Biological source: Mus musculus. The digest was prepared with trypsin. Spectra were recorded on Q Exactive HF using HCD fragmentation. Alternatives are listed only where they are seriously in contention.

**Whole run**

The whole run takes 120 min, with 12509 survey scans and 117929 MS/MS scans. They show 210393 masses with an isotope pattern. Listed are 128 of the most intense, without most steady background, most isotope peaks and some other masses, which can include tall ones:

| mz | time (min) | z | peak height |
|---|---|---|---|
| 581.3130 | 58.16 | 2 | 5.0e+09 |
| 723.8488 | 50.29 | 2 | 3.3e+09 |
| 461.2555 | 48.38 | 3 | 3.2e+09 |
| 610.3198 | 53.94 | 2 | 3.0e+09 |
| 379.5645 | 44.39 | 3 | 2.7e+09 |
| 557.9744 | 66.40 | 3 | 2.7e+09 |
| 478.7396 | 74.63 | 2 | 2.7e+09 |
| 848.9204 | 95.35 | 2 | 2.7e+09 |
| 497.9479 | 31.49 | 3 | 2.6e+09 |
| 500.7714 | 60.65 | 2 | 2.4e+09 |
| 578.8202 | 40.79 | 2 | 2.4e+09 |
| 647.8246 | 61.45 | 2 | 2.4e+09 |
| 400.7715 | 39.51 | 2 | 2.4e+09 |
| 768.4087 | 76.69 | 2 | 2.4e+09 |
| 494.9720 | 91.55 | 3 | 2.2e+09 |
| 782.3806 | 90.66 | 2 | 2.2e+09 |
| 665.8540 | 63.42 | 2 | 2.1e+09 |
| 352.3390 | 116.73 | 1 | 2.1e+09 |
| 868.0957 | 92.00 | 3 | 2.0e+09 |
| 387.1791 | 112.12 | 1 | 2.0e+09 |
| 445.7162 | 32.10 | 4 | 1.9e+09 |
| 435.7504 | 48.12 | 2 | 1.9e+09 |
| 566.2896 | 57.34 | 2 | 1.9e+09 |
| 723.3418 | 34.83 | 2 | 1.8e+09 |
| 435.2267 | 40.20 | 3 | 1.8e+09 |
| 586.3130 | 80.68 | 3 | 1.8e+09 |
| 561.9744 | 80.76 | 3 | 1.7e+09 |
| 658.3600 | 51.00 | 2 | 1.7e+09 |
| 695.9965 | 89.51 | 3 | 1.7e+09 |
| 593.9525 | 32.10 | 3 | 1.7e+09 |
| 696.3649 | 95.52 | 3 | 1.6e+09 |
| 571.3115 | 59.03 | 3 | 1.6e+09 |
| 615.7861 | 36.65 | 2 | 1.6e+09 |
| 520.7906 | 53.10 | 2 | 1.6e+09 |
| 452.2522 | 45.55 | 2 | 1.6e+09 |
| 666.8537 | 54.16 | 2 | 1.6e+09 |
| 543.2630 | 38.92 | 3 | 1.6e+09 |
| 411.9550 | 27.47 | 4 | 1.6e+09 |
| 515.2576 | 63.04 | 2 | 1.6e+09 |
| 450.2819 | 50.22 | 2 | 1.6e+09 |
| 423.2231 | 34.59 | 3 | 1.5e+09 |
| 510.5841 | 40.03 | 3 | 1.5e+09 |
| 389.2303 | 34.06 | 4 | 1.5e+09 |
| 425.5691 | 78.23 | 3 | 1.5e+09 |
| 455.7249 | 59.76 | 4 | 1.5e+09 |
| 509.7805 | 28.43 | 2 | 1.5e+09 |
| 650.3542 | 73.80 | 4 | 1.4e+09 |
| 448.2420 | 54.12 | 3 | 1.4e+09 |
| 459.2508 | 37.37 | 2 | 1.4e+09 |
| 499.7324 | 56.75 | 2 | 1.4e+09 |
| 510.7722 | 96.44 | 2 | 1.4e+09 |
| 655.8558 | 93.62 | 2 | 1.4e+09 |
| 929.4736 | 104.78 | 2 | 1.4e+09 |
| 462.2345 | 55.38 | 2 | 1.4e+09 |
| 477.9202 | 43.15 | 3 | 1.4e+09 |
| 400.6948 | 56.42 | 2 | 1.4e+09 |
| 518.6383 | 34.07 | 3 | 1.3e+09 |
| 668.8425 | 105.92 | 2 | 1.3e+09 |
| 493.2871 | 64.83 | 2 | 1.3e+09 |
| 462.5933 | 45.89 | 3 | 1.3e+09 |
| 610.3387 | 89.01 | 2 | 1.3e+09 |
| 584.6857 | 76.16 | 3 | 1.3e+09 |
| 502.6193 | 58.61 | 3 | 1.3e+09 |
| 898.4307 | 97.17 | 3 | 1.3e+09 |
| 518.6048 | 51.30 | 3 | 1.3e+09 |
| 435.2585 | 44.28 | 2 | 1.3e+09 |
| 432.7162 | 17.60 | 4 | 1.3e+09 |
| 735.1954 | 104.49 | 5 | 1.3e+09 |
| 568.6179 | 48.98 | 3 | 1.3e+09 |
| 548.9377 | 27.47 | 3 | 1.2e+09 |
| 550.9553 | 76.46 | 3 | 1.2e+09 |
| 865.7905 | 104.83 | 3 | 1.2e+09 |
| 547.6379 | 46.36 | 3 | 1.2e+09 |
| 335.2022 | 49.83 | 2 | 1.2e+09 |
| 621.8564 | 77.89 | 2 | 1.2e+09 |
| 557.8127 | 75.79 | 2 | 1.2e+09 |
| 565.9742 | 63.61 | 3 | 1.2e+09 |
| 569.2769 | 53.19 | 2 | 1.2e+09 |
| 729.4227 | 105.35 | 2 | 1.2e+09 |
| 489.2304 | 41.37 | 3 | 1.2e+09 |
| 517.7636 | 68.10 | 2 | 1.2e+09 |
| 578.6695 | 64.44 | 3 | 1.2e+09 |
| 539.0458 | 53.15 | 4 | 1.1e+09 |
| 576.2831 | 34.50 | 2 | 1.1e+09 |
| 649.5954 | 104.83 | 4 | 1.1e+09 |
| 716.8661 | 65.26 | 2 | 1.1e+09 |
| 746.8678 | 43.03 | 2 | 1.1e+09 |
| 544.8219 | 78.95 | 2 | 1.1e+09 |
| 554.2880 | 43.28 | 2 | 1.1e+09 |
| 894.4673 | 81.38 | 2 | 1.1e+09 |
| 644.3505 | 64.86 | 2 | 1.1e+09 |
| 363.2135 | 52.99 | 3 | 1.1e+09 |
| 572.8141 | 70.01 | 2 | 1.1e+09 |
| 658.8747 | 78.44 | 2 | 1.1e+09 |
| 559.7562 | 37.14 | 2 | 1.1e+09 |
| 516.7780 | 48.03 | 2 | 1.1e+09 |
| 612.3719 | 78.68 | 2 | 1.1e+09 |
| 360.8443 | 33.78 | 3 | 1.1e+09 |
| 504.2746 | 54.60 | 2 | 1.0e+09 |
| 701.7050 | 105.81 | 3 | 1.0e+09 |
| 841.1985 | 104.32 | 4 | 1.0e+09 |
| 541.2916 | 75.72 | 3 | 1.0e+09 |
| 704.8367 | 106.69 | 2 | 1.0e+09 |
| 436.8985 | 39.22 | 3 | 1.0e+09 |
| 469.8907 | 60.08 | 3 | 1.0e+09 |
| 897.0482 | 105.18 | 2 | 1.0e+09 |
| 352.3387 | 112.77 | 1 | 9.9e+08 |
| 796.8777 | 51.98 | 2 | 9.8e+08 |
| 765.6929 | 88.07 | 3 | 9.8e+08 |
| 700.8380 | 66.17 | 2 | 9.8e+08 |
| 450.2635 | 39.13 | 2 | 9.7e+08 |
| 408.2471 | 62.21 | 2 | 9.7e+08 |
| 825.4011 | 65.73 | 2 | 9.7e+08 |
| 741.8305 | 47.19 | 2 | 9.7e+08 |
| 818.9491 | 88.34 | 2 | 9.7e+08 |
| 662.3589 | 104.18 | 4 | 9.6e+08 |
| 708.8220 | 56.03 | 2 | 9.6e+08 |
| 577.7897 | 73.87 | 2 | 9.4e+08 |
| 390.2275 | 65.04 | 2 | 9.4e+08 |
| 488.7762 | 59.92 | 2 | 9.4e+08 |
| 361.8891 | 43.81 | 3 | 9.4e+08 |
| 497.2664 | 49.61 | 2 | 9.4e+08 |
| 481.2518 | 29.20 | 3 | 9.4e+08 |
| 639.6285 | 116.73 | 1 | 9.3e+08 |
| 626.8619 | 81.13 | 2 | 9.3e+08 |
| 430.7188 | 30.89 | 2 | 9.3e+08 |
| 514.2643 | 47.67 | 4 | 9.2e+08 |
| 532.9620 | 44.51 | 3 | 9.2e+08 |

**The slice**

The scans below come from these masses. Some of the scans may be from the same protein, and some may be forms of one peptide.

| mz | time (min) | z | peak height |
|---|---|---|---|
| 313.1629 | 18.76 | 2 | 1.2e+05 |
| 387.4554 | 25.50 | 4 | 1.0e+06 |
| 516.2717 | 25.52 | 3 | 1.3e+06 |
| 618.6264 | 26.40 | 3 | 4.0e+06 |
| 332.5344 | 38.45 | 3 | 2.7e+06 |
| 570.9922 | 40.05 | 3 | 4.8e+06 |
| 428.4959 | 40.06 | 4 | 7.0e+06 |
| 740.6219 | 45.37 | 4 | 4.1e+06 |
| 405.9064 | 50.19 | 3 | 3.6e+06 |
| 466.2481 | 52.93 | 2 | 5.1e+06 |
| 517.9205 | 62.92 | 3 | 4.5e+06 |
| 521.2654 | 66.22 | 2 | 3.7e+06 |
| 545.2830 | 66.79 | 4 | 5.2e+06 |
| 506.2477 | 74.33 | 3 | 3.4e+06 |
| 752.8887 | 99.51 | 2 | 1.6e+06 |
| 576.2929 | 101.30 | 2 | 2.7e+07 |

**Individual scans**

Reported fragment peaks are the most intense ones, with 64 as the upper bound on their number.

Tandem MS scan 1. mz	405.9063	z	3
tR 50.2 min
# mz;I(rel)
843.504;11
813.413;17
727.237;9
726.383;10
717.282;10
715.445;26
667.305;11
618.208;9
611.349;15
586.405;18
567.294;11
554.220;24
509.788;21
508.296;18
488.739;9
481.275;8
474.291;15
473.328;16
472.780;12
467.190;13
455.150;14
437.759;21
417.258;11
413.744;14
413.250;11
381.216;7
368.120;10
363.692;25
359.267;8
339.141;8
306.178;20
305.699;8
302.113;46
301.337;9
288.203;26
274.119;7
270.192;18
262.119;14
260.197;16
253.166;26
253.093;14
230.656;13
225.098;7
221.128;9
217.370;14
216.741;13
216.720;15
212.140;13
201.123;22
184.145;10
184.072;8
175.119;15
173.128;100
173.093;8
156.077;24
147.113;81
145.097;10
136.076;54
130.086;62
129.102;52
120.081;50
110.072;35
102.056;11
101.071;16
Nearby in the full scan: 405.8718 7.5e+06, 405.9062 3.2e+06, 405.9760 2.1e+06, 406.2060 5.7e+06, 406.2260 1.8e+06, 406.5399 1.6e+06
Best hit: SLATQELGRLK (prob. 0.99)
Source protein: Plexin-C1 (Plxnc1, Q9QZC2)
What each peak is: 147.113: y_1, 260.197: y_2, 586.405: y_5, 715.445: y_6, 843.504: y_7, 472.780: y_8²⁺, 508.296: y_9²⁺, 201.123: b_2, 129.102: y_1-H2O, 130.086: y_1-NH3, 413.250: y_7-H2O²⁺, 413.744: y_7-NH3²⁺, 173.128: a_2, 101.071: immonium Q, 102.056: immonium E

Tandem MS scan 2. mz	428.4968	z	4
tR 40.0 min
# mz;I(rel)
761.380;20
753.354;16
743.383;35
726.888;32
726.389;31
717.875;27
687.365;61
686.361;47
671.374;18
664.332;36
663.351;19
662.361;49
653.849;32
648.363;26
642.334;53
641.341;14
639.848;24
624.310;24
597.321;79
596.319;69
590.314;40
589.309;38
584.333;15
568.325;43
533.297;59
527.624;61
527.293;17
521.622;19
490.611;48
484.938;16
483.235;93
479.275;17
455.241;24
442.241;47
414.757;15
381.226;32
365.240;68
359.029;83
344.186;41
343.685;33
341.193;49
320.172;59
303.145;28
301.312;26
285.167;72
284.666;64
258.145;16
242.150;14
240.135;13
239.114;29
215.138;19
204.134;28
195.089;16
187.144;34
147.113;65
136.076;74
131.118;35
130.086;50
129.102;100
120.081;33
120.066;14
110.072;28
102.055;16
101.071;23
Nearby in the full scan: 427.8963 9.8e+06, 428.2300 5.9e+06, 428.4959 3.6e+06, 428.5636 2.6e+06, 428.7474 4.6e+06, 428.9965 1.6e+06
Best hit: LQQRIDELNRGLQK (prob. 0.98)
Source protein: Formin-binding protein 1-like (Fnbp1l, Q8K012)
What each peak is: 147.113: y_1, 414.757: y_7²⁺, 479.275: y_8²⁺, 490.611: y_12³⁺, 533.297: y_13³⁺, 242.150: b_2, 662.361: b_11²⁺, 129.102: y_1-H2O, 130.086: y_1-NH3, 258.145: y_2-NH3, 584.333: y_10-H2O²⁺, 653.849: b_11-NH3²⁺, 101.071: immonium Q, 102.055: immonium E
Another precursor seems to contribute: YRYIPFTHGK (3+), giving 204.134: y_2, 320.172: b_2, 341.193: y_3, 442.241: y_4, 483.235: b_3, 589.309: y_5, 596.319: b_4, 686.361: y_6

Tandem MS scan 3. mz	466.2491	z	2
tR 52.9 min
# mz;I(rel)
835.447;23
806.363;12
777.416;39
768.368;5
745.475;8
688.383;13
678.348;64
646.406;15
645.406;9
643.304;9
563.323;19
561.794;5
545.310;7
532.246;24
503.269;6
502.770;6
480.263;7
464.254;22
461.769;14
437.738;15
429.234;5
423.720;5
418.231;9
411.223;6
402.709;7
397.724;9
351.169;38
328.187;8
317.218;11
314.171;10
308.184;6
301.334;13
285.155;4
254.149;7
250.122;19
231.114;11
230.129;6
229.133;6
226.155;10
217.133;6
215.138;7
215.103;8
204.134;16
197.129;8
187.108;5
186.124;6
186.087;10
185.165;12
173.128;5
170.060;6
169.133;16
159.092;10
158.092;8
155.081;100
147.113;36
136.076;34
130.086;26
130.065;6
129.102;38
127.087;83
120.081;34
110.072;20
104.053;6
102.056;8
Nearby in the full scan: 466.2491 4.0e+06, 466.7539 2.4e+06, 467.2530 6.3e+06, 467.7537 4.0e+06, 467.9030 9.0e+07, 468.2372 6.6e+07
Best hit: GPVDVITCK (prob. 0.99)
Source protein: Plexin-C1 (Plxnc1, Q9QZC2)
What each peak is: 147.113: y_1, 250.122: y_2, 351.169: y_3, 464.254: y_4, 563.323: y_5, 678.348: y_6, 777.416: y_7, 437.738: y_8²⁺, 155.081: b_2, 254.149: b_3, 129.102: y_1-H2O, 130.086: y_1-NH3, 545.310: y_5-H2O, 127.087: a_2, 226.155: a_3, 169.133: internal-PV-CO, 187.108: internal-VD-CO, 197.129: internal-PV, 215.103: internal-VD, 215.138: internal-IT, 314.171: internal-VDV, 328.187: internal-DVI, 411.223: internal-PVDV, 429.234: internal-DVIT

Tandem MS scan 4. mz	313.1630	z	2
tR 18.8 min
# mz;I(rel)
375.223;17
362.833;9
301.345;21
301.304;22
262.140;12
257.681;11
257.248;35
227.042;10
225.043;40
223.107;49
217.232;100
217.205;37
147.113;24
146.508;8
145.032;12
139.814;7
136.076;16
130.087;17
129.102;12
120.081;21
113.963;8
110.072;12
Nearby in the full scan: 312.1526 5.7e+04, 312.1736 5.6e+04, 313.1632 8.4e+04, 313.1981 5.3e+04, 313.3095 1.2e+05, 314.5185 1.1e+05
Best hit: no reliable match

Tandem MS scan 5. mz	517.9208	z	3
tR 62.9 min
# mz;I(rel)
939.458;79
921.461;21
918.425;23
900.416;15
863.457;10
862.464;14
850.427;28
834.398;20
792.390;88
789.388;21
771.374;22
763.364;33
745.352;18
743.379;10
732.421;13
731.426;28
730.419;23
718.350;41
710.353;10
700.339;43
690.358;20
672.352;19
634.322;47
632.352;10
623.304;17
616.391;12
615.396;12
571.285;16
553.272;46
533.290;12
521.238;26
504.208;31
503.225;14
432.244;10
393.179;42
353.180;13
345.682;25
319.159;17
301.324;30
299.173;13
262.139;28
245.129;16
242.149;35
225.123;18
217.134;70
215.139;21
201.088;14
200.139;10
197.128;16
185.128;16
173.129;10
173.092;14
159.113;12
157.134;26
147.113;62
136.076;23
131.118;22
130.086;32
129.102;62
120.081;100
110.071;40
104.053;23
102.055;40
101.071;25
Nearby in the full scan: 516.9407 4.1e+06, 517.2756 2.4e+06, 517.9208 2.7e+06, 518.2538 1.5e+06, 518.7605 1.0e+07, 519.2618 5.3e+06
Best hit: EIRDGFAELQMDK (prob. 0.99)
Source protein: Plexin-C1 (Plxnc1, Q9QZC2)
What each peak is: 147.113: y_1, 262.139: y_2, 393.179: y_3, 521.238: y_4, 634.322: y_5, 763.364: y_6, 834.398: y_7, 571.285: b_5, 718.350: b_6, 789.388: b_7, 918.425: b_8, 129.102: y_1-H2O, 130.086: y_1-NH3, 503.225: y_4-H2O, 504.208: y_4-NH3, 745.352: y_6-H2O, 225.123: b_2-H2O, 553.272: b_5-H2O, 700.339: b_6-H2O, 771.374: b_7-H2O, 900.416: b_8-H2O, 102.055: a_1, 215.139: a_2, 690.358: a_6, 173.092: internal-AE-CO, 201.088: internal-AE, 242.149: internal-LQ, 101.071: immonium Q, 104.053: immonium M, 120.081: immonium F
Another precursor seems to contribute: PFGCVTLGDK (2+), giving 245.129: b_2, 319.159: y_3, 432.244: y_4, 533.290: y_5, 792.390: y_8, 939.458: y_9

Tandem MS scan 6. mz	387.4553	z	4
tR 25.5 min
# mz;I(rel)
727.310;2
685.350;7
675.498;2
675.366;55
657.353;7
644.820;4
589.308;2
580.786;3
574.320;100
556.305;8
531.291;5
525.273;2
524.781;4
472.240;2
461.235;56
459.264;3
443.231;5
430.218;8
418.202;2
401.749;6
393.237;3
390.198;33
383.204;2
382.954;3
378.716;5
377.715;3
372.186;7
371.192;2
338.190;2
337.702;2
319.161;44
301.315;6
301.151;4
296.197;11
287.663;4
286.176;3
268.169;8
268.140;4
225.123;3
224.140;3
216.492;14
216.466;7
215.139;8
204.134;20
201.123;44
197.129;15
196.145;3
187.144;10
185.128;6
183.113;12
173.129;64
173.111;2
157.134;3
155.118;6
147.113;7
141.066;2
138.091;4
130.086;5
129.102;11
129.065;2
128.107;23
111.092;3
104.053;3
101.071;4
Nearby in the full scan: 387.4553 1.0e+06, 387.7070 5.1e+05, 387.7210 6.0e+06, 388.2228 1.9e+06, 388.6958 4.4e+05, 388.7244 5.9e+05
Best hit: QLQEMDERRTIK (prob. 0.90)
Source protein: Formin-binding protein 1-like (Fnbp1l, Q8K012)
What each peak is: 147.113: y_1, 401.749: y_6²⁺, 268.169: y_6³⁺, 459.264: y_7²⁺, 524.781: y_8²⁺, 589.308: y_9²⁺, 129.102: y_1-H2O, 130.086: y_1-NH3, 393.237: y_6-NH3²⁺, 580.786: y_9-NH3²⁺, 644.820: y_10-NH3²⁺, 224.140: b_2-H2O, 225.123: b_2-NH3, 727.310: b_6-H2O, 101.071: a_1, 382.954: p-H2O⁴⁺, 383.204: p-NH3⁴⁺, 104.053: immonium M

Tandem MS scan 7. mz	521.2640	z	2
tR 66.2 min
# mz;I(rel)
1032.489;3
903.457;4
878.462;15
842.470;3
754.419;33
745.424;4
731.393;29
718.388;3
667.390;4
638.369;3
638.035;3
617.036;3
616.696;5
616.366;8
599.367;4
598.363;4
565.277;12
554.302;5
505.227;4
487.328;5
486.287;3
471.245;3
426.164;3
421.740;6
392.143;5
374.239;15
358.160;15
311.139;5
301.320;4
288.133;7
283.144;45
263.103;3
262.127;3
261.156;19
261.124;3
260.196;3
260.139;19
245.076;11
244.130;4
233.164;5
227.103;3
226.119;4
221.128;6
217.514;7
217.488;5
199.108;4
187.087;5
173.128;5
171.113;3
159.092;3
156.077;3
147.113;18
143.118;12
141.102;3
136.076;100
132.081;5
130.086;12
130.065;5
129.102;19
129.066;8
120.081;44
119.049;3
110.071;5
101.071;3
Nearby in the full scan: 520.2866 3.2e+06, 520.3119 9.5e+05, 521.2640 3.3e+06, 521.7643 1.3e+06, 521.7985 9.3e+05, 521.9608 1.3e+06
Best hit: YFDEILNK (prob. 0.99)
Source protein: Plexin-C1 (Plxnc1, Q9QZC2)
What each peak is: 147.113: y_1, 261.156: y_2, 374.239: y_3, 487.328: y_4, 616.366: y_5, 731.393: y_6, 878.462: y_7, 311.139: b_2, 426.164: b_3, 129.102: y_1-H2O, 130.086: y_1-NH3, 244.130: y_2-NH3, 283.144: a_2, 245.076: internal-DE, 263.103: internal-FD, 358.160: internal-DEI, 392.143: internal-FDE, 471.245: internal-DEIL, 505.227: internal-FDEI, 120.081: immonium F, 136.076: immonium Y

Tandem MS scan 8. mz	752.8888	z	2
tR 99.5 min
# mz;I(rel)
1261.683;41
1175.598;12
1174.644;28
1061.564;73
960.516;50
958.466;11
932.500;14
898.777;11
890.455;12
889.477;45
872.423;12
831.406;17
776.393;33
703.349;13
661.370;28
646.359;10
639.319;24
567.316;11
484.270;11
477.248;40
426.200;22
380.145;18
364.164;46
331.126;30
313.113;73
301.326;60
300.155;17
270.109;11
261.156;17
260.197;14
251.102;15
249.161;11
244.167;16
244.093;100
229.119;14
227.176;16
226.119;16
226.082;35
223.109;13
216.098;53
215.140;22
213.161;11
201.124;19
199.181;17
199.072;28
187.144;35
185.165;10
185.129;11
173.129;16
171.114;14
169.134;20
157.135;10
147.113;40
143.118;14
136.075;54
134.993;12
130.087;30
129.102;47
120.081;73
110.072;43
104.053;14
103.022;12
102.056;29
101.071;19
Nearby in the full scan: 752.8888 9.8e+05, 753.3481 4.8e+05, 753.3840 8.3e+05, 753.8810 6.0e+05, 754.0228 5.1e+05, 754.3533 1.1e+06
Best hit: NESLTALDALICNK (prob. 0.99)
Source protein: Plexin-C1 (Plxnc1, Q9QZC2)
What each peak is: 147.113: y_1, 261.156: y_2, 364.164: y_3, 477.248: y_4, 661.370: y_6, 776.393: y_7, 889.477: y_8, 960.516: y_9, 1061.564: y_10, 1174.644: y_11, 1261.683: y_12, 244.093: b_2, 331.126: b_3, 129.102: y_1-H2O, 130.087: y_1-NH3, 226.082: b_2-H2O, 313.113: b_3-H2O, 426.200: b_4-H2O, 216.098: a_2, 157.135: internal-AL-CO, 173.129: internal-SL-CO, 185.129: internal-AL, 187.144: internal-LT-CO, 199.181: internal-LI-CO, 201.124: internal-SL, 215.140: internal-LT, 227.176: internal-LI, 229.119: internal-LD, 300.155: internal-ALD, 102.056: immonium E

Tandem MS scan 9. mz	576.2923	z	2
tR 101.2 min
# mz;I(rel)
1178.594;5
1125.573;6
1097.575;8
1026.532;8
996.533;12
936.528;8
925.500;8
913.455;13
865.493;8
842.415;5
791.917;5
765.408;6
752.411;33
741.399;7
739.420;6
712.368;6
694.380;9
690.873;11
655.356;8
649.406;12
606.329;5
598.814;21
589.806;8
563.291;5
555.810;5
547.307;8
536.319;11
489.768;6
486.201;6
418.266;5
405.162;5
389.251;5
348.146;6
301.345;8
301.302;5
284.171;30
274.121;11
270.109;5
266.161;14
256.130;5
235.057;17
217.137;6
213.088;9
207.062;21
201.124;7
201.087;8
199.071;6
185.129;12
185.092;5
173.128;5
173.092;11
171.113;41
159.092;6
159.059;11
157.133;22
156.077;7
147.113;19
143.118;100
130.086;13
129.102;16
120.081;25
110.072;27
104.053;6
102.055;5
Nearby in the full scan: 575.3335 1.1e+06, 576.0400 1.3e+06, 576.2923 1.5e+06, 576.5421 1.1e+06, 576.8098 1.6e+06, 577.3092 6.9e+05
Best hit: not identified
Part of the spectrum fits: ESALCLFTLR (2+), giving 389.251: y_3, 536.319: y_4, 649.406: y_5, 752.411: y_6, 865.493: y_7, 936.528: y_8

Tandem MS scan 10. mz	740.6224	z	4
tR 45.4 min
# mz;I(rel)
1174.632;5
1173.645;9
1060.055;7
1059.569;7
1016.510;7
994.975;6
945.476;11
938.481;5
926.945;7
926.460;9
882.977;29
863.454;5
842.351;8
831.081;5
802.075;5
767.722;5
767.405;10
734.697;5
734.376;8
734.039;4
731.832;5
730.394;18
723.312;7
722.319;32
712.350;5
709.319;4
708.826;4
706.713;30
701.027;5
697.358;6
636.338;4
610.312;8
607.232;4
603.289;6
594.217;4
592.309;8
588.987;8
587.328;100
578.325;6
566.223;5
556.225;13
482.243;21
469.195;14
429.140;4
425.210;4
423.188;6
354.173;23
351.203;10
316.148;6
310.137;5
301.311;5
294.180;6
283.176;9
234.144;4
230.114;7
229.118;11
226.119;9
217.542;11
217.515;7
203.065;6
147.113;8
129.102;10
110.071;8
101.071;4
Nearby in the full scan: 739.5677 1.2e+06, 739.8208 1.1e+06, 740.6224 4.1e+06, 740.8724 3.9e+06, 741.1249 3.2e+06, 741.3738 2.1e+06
Best hit: (-17.03)-QELDSSQAPQQPGKPPDPGRPPQHGLSK (prob. 0.90)
Source protein: Protein piccolo (Pclo, Q9QYX7)
What each peak is: 147.113: y_1, 234.144: y_2, 1173.645: y_11, 587.328: y_11²⁺, 882.977: y_17²⁺, 588.987: y_17³⁺, 1059.569: y_20²⁺, 706.713: y_20³⁺, 730.394: y_21³⁺, 469.195: b_4, 556.225: b_5, 842.351: b_8, 129.102: y_1-H2O, 578.325: y_11-H2O²⁺, 203.065: internal-DS, 226.119: internal-PQ, 229.118: internal-LD, 283.176: internal-PGK, 310.137: internal-PPD, 316.148: internal-LDS, 592.309: internal-PGKPPD, 101.071: immonium Q, 110.071: immonium H

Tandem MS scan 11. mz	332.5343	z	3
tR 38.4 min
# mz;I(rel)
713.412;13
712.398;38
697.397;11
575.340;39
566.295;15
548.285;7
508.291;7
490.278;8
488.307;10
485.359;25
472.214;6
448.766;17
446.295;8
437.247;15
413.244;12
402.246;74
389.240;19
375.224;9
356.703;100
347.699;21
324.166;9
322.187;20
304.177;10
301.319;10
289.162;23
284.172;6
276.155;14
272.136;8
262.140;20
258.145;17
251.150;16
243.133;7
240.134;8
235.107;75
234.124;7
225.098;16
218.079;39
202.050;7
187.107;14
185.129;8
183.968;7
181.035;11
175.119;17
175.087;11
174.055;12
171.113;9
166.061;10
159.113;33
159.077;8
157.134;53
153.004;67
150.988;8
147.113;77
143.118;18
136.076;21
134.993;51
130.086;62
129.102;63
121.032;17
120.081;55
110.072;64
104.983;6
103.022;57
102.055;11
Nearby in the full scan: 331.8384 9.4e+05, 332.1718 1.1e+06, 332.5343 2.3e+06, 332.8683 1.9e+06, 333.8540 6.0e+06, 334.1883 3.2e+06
Best hit: VAIHSVLEK (prob. 0.99)
Source protein: Plexin-C1 (Plxnc1, Q9QZC2)
What each peak is: 147.113: y_1, 276.155: y_2, 389.240: y_3, 488.307: y_4, 575.340: y_5, 712.398: y_6, 356.703: y_6²⁺, 413.244: y_7²⁺, 448.766: y_8²⁺, 171.113: b_2, 508.291: b_5, 129.102: y_1-H2O, 130.086: y_1-NH3, 258.145: y_2-H2O, 347.699: y_6-H2O²⁺, 490.278: b_5-H2O, 143.118: a_2, 322.187: internal-AIH, 324.166: internal-HSV, 437.247: internal-IHSV, 102.055: immonium E, 110.072: immonium H

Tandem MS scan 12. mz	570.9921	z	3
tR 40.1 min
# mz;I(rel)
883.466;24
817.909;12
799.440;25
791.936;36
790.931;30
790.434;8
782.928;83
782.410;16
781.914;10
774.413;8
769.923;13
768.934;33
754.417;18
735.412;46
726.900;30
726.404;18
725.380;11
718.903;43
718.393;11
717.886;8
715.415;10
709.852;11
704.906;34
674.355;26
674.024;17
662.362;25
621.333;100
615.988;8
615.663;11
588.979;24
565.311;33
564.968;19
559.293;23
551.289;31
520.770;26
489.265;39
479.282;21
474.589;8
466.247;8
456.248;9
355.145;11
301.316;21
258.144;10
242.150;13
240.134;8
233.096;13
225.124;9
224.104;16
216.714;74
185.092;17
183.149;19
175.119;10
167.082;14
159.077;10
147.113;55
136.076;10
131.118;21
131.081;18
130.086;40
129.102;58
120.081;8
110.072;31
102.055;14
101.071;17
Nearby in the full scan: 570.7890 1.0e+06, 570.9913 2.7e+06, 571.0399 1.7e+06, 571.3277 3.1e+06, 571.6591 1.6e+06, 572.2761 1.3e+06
Same neutral mass as scan 2, at another charge and at about the same time. Recurring here: scan 2's b_2, b_11²⁺, y_1 and y_8²⁺.
Best hit: LQQRIDELNRGLQK (prob. 0.99)
Source protein: Formin-binding protein 1-like (Fnbp1l, Q8K012)
What each peak is: 147.113: y_1, 715.415: y_6, 479.282: y_8²⁺, 735.412: y_12²⁺, 799.440: y_13²⁺, 242.150: b_2, 754.417: b_6, 883.466: b_7, 662.362: b_11²⁺, 718.903: b_12²⁺, 782.928: b_13²⁺, 129.102: y_1-H2O, 130.086: y_1-NH3, 258.144: y_2-NH3, 726.404: y_12-H2O²⁺, 726.900: y_12-NH3²⁺, 790.434: y_13-H2O²⁺, 790.931: y_13-NH3²⁺, 225.124: b_2-NH3, 774.413: b_13-NH3²⁺, 565.311: p-NH3³⁺, 101.071: immonium Q, 102.055: immonium E

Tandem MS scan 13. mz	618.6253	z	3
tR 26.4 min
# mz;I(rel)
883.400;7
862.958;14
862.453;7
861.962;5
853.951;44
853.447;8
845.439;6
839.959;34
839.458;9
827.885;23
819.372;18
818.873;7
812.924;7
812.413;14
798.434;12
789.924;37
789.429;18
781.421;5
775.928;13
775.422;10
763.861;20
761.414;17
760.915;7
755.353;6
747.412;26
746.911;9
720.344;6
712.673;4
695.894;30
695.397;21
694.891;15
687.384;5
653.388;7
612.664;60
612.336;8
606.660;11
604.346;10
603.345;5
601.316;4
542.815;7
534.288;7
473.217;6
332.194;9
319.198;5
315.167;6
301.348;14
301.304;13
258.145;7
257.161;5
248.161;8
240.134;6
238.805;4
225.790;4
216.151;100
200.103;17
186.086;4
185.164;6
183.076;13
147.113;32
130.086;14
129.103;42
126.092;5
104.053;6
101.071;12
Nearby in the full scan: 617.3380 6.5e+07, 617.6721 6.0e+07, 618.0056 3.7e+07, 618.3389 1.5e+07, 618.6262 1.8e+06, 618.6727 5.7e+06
Best hit: AQQSYERLDNDTNATK (prob. 0.90)
Source protein: Formin-binding protein 1-like (Fnbp1l, Q8K012)
What each peak is: 147.113: y_1, 248.161: y_2, 319.198: y_3, 534.288: y_5, 720.344: y_12²⁺, 763.861: y_13²⁺, 827.885: y_14²⁺, 200.103: b_2, 129.103: y_1-H2O, 130.086: y_1-NH3, 755.353: y_13-NH3²⁺, 818.873: y_14-H2O²⁺, 819.372: y_14-NH3²⁺, 883.400: y_15-NH3²⁺, 183.076: b_2-NH3, 101.071: immonium Q

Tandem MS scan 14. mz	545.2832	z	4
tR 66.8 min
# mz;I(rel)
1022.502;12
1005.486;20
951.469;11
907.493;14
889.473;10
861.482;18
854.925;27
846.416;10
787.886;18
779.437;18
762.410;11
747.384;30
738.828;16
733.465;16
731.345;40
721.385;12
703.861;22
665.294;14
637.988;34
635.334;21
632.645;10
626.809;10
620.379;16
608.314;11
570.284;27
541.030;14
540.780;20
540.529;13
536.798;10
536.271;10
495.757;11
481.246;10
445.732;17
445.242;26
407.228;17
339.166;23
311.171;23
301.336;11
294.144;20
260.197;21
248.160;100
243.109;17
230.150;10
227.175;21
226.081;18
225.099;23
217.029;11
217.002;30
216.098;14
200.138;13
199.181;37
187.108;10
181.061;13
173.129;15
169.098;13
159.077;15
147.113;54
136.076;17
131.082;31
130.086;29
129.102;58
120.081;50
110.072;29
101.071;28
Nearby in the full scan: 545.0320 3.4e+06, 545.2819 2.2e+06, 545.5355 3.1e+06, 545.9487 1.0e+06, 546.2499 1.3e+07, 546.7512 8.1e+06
Best hit: unknown

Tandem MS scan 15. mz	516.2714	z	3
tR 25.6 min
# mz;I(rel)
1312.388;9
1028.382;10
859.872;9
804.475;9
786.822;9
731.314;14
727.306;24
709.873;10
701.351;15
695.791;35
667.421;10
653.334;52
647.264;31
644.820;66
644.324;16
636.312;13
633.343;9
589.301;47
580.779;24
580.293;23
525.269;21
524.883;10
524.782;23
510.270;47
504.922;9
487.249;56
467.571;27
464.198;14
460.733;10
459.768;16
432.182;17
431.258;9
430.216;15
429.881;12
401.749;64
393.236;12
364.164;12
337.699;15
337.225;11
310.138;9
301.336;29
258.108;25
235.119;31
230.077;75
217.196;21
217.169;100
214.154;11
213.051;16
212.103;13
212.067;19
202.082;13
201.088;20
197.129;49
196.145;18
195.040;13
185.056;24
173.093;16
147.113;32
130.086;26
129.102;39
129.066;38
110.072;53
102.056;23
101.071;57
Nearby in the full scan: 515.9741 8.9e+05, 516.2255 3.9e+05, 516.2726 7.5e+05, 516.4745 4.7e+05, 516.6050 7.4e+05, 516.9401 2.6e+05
The same neutral mass as scan 6, at another charge and at about the same time. Recurring here: scan 6's y_1, y_6²⁺, y_8²⁺ and y_9²⁺.
Best hit: QLQEMDERRTIK (prob. 0.99)
Source protein: Formin-binding protein 1-like (Fnbp1l, Q8K012)
What each peak is: 147.113: y_1, 337.225: y_5²⁺, 401.749: y_6²⁺, 524.782: y_8²⁺, 589.301: y_9²⁺, 653.334: y_10²⁺, 709.873: y_11²⁺, 129.102: y_1-H2O, 130.086: y_1-NH3, 393.236: y_6-NH3²⁺, 580.293: y_9-H2O²⁺, 644.324: y_10-H2O²⁺, 644.820: y_10-NH3²⁺, 701.351: y_11-NH3²⁺, 727.306: b_6-H2O, 101.071: a_1, 214.154: a_2, 510.270: p-H2O³⁺, 102.056: immonium E

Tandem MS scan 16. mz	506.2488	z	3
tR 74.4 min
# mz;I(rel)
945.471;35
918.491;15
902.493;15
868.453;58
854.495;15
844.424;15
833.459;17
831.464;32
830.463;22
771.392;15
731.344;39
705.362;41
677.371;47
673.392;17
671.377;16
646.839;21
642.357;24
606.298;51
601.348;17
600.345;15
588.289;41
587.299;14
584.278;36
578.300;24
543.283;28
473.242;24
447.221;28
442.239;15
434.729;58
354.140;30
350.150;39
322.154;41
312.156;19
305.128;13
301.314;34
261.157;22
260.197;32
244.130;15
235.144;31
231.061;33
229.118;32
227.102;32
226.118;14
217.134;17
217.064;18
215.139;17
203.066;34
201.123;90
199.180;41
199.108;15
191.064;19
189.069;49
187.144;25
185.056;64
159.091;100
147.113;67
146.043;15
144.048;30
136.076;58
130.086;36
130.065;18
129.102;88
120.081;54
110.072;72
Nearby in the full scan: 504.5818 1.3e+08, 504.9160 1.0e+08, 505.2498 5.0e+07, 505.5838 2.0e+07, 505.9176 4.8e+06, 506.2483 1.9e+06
Best hit: DDIDITLFHGENK (prob. 0.99)
Source protein: Plexin-C1 (Plxnc1, Q9QZC2)
What each peak is: 147.113: y_1, 261.157: y_2, 447.221: y_4, 584.278: y_5, 731.344: y_6, 844.424: y_7, 945.471: y_8, 473.242: y_8²⁺, 587.299: y_10²⁺, 231.061: b_2, 129.102: y_1-H2O, 130.086: y_1-NH3, 244.130: y_2-NH3, 578.300: y_10-H2O²⁺, 203.066: a_2, 110.072: immonium H, 120.081: immonium F

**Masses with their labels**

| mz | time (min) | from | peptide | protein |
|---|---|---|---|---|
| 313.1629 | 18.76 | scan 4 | unknown | - |
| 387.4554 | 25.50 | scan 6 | QLQEMDERRTIK | Fnbp1l |
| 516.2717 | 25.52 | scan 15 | QLQEMDERRTIK | Fnbp1l |
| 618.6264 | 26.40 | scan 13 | AQQSYERLDNDTNATK | Fnbp1l |
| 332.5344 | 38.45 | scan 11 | VAIHSVLEK | Plxnc1 |
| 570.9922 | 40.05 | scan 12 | LQQRIDELNRGLQK | Fnbp1l |
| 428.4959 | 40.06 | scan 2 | LQQRIDELNRGLQK | Fnbp1l |
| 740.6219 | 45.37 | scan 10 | (-17.03)-QELDSSQAPQQPGKPPDPGRPPQHGLSK | Pclo |
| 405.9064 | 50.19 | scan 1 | SLATQELGRLK | Plxnc1 |
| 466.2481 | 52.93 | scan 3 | GPVDVITCK | Plxnc1 |
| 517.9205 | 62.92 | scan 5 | EIRDGFAELQMDK | Plxnc1 |
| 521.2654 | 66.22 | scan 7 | YFDEILNK | Plxnc1 |
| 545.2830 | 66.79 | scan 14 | unknown | - |
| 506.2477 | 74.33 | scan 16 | DDIDITLFHGENK | Plxnc1 |
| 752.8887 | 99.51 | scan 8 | NESLTALDALICNK | Plxnc1 |
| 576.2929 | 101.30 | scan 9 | unknown | - |

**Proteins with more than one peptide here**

- Scans 1, 3, 5, 7, 8, 11 and 16: 7 peptides of Plexin-C1 (Plxnc1, Q9QZC2). These scans cover residues 214-224, 881-893, 997-1009, 1056-1069, 1177-1185, 1365-1373 and 1537-1544 of its 1574 residues.
- Scans 2, 6, 12, 13 and 15: 3 peptides of Formin-binding protein 1-like (Fnbp1l, Q8K012). These scans cover residues 150-165, 214-225 and 407-420 of its 605 residues.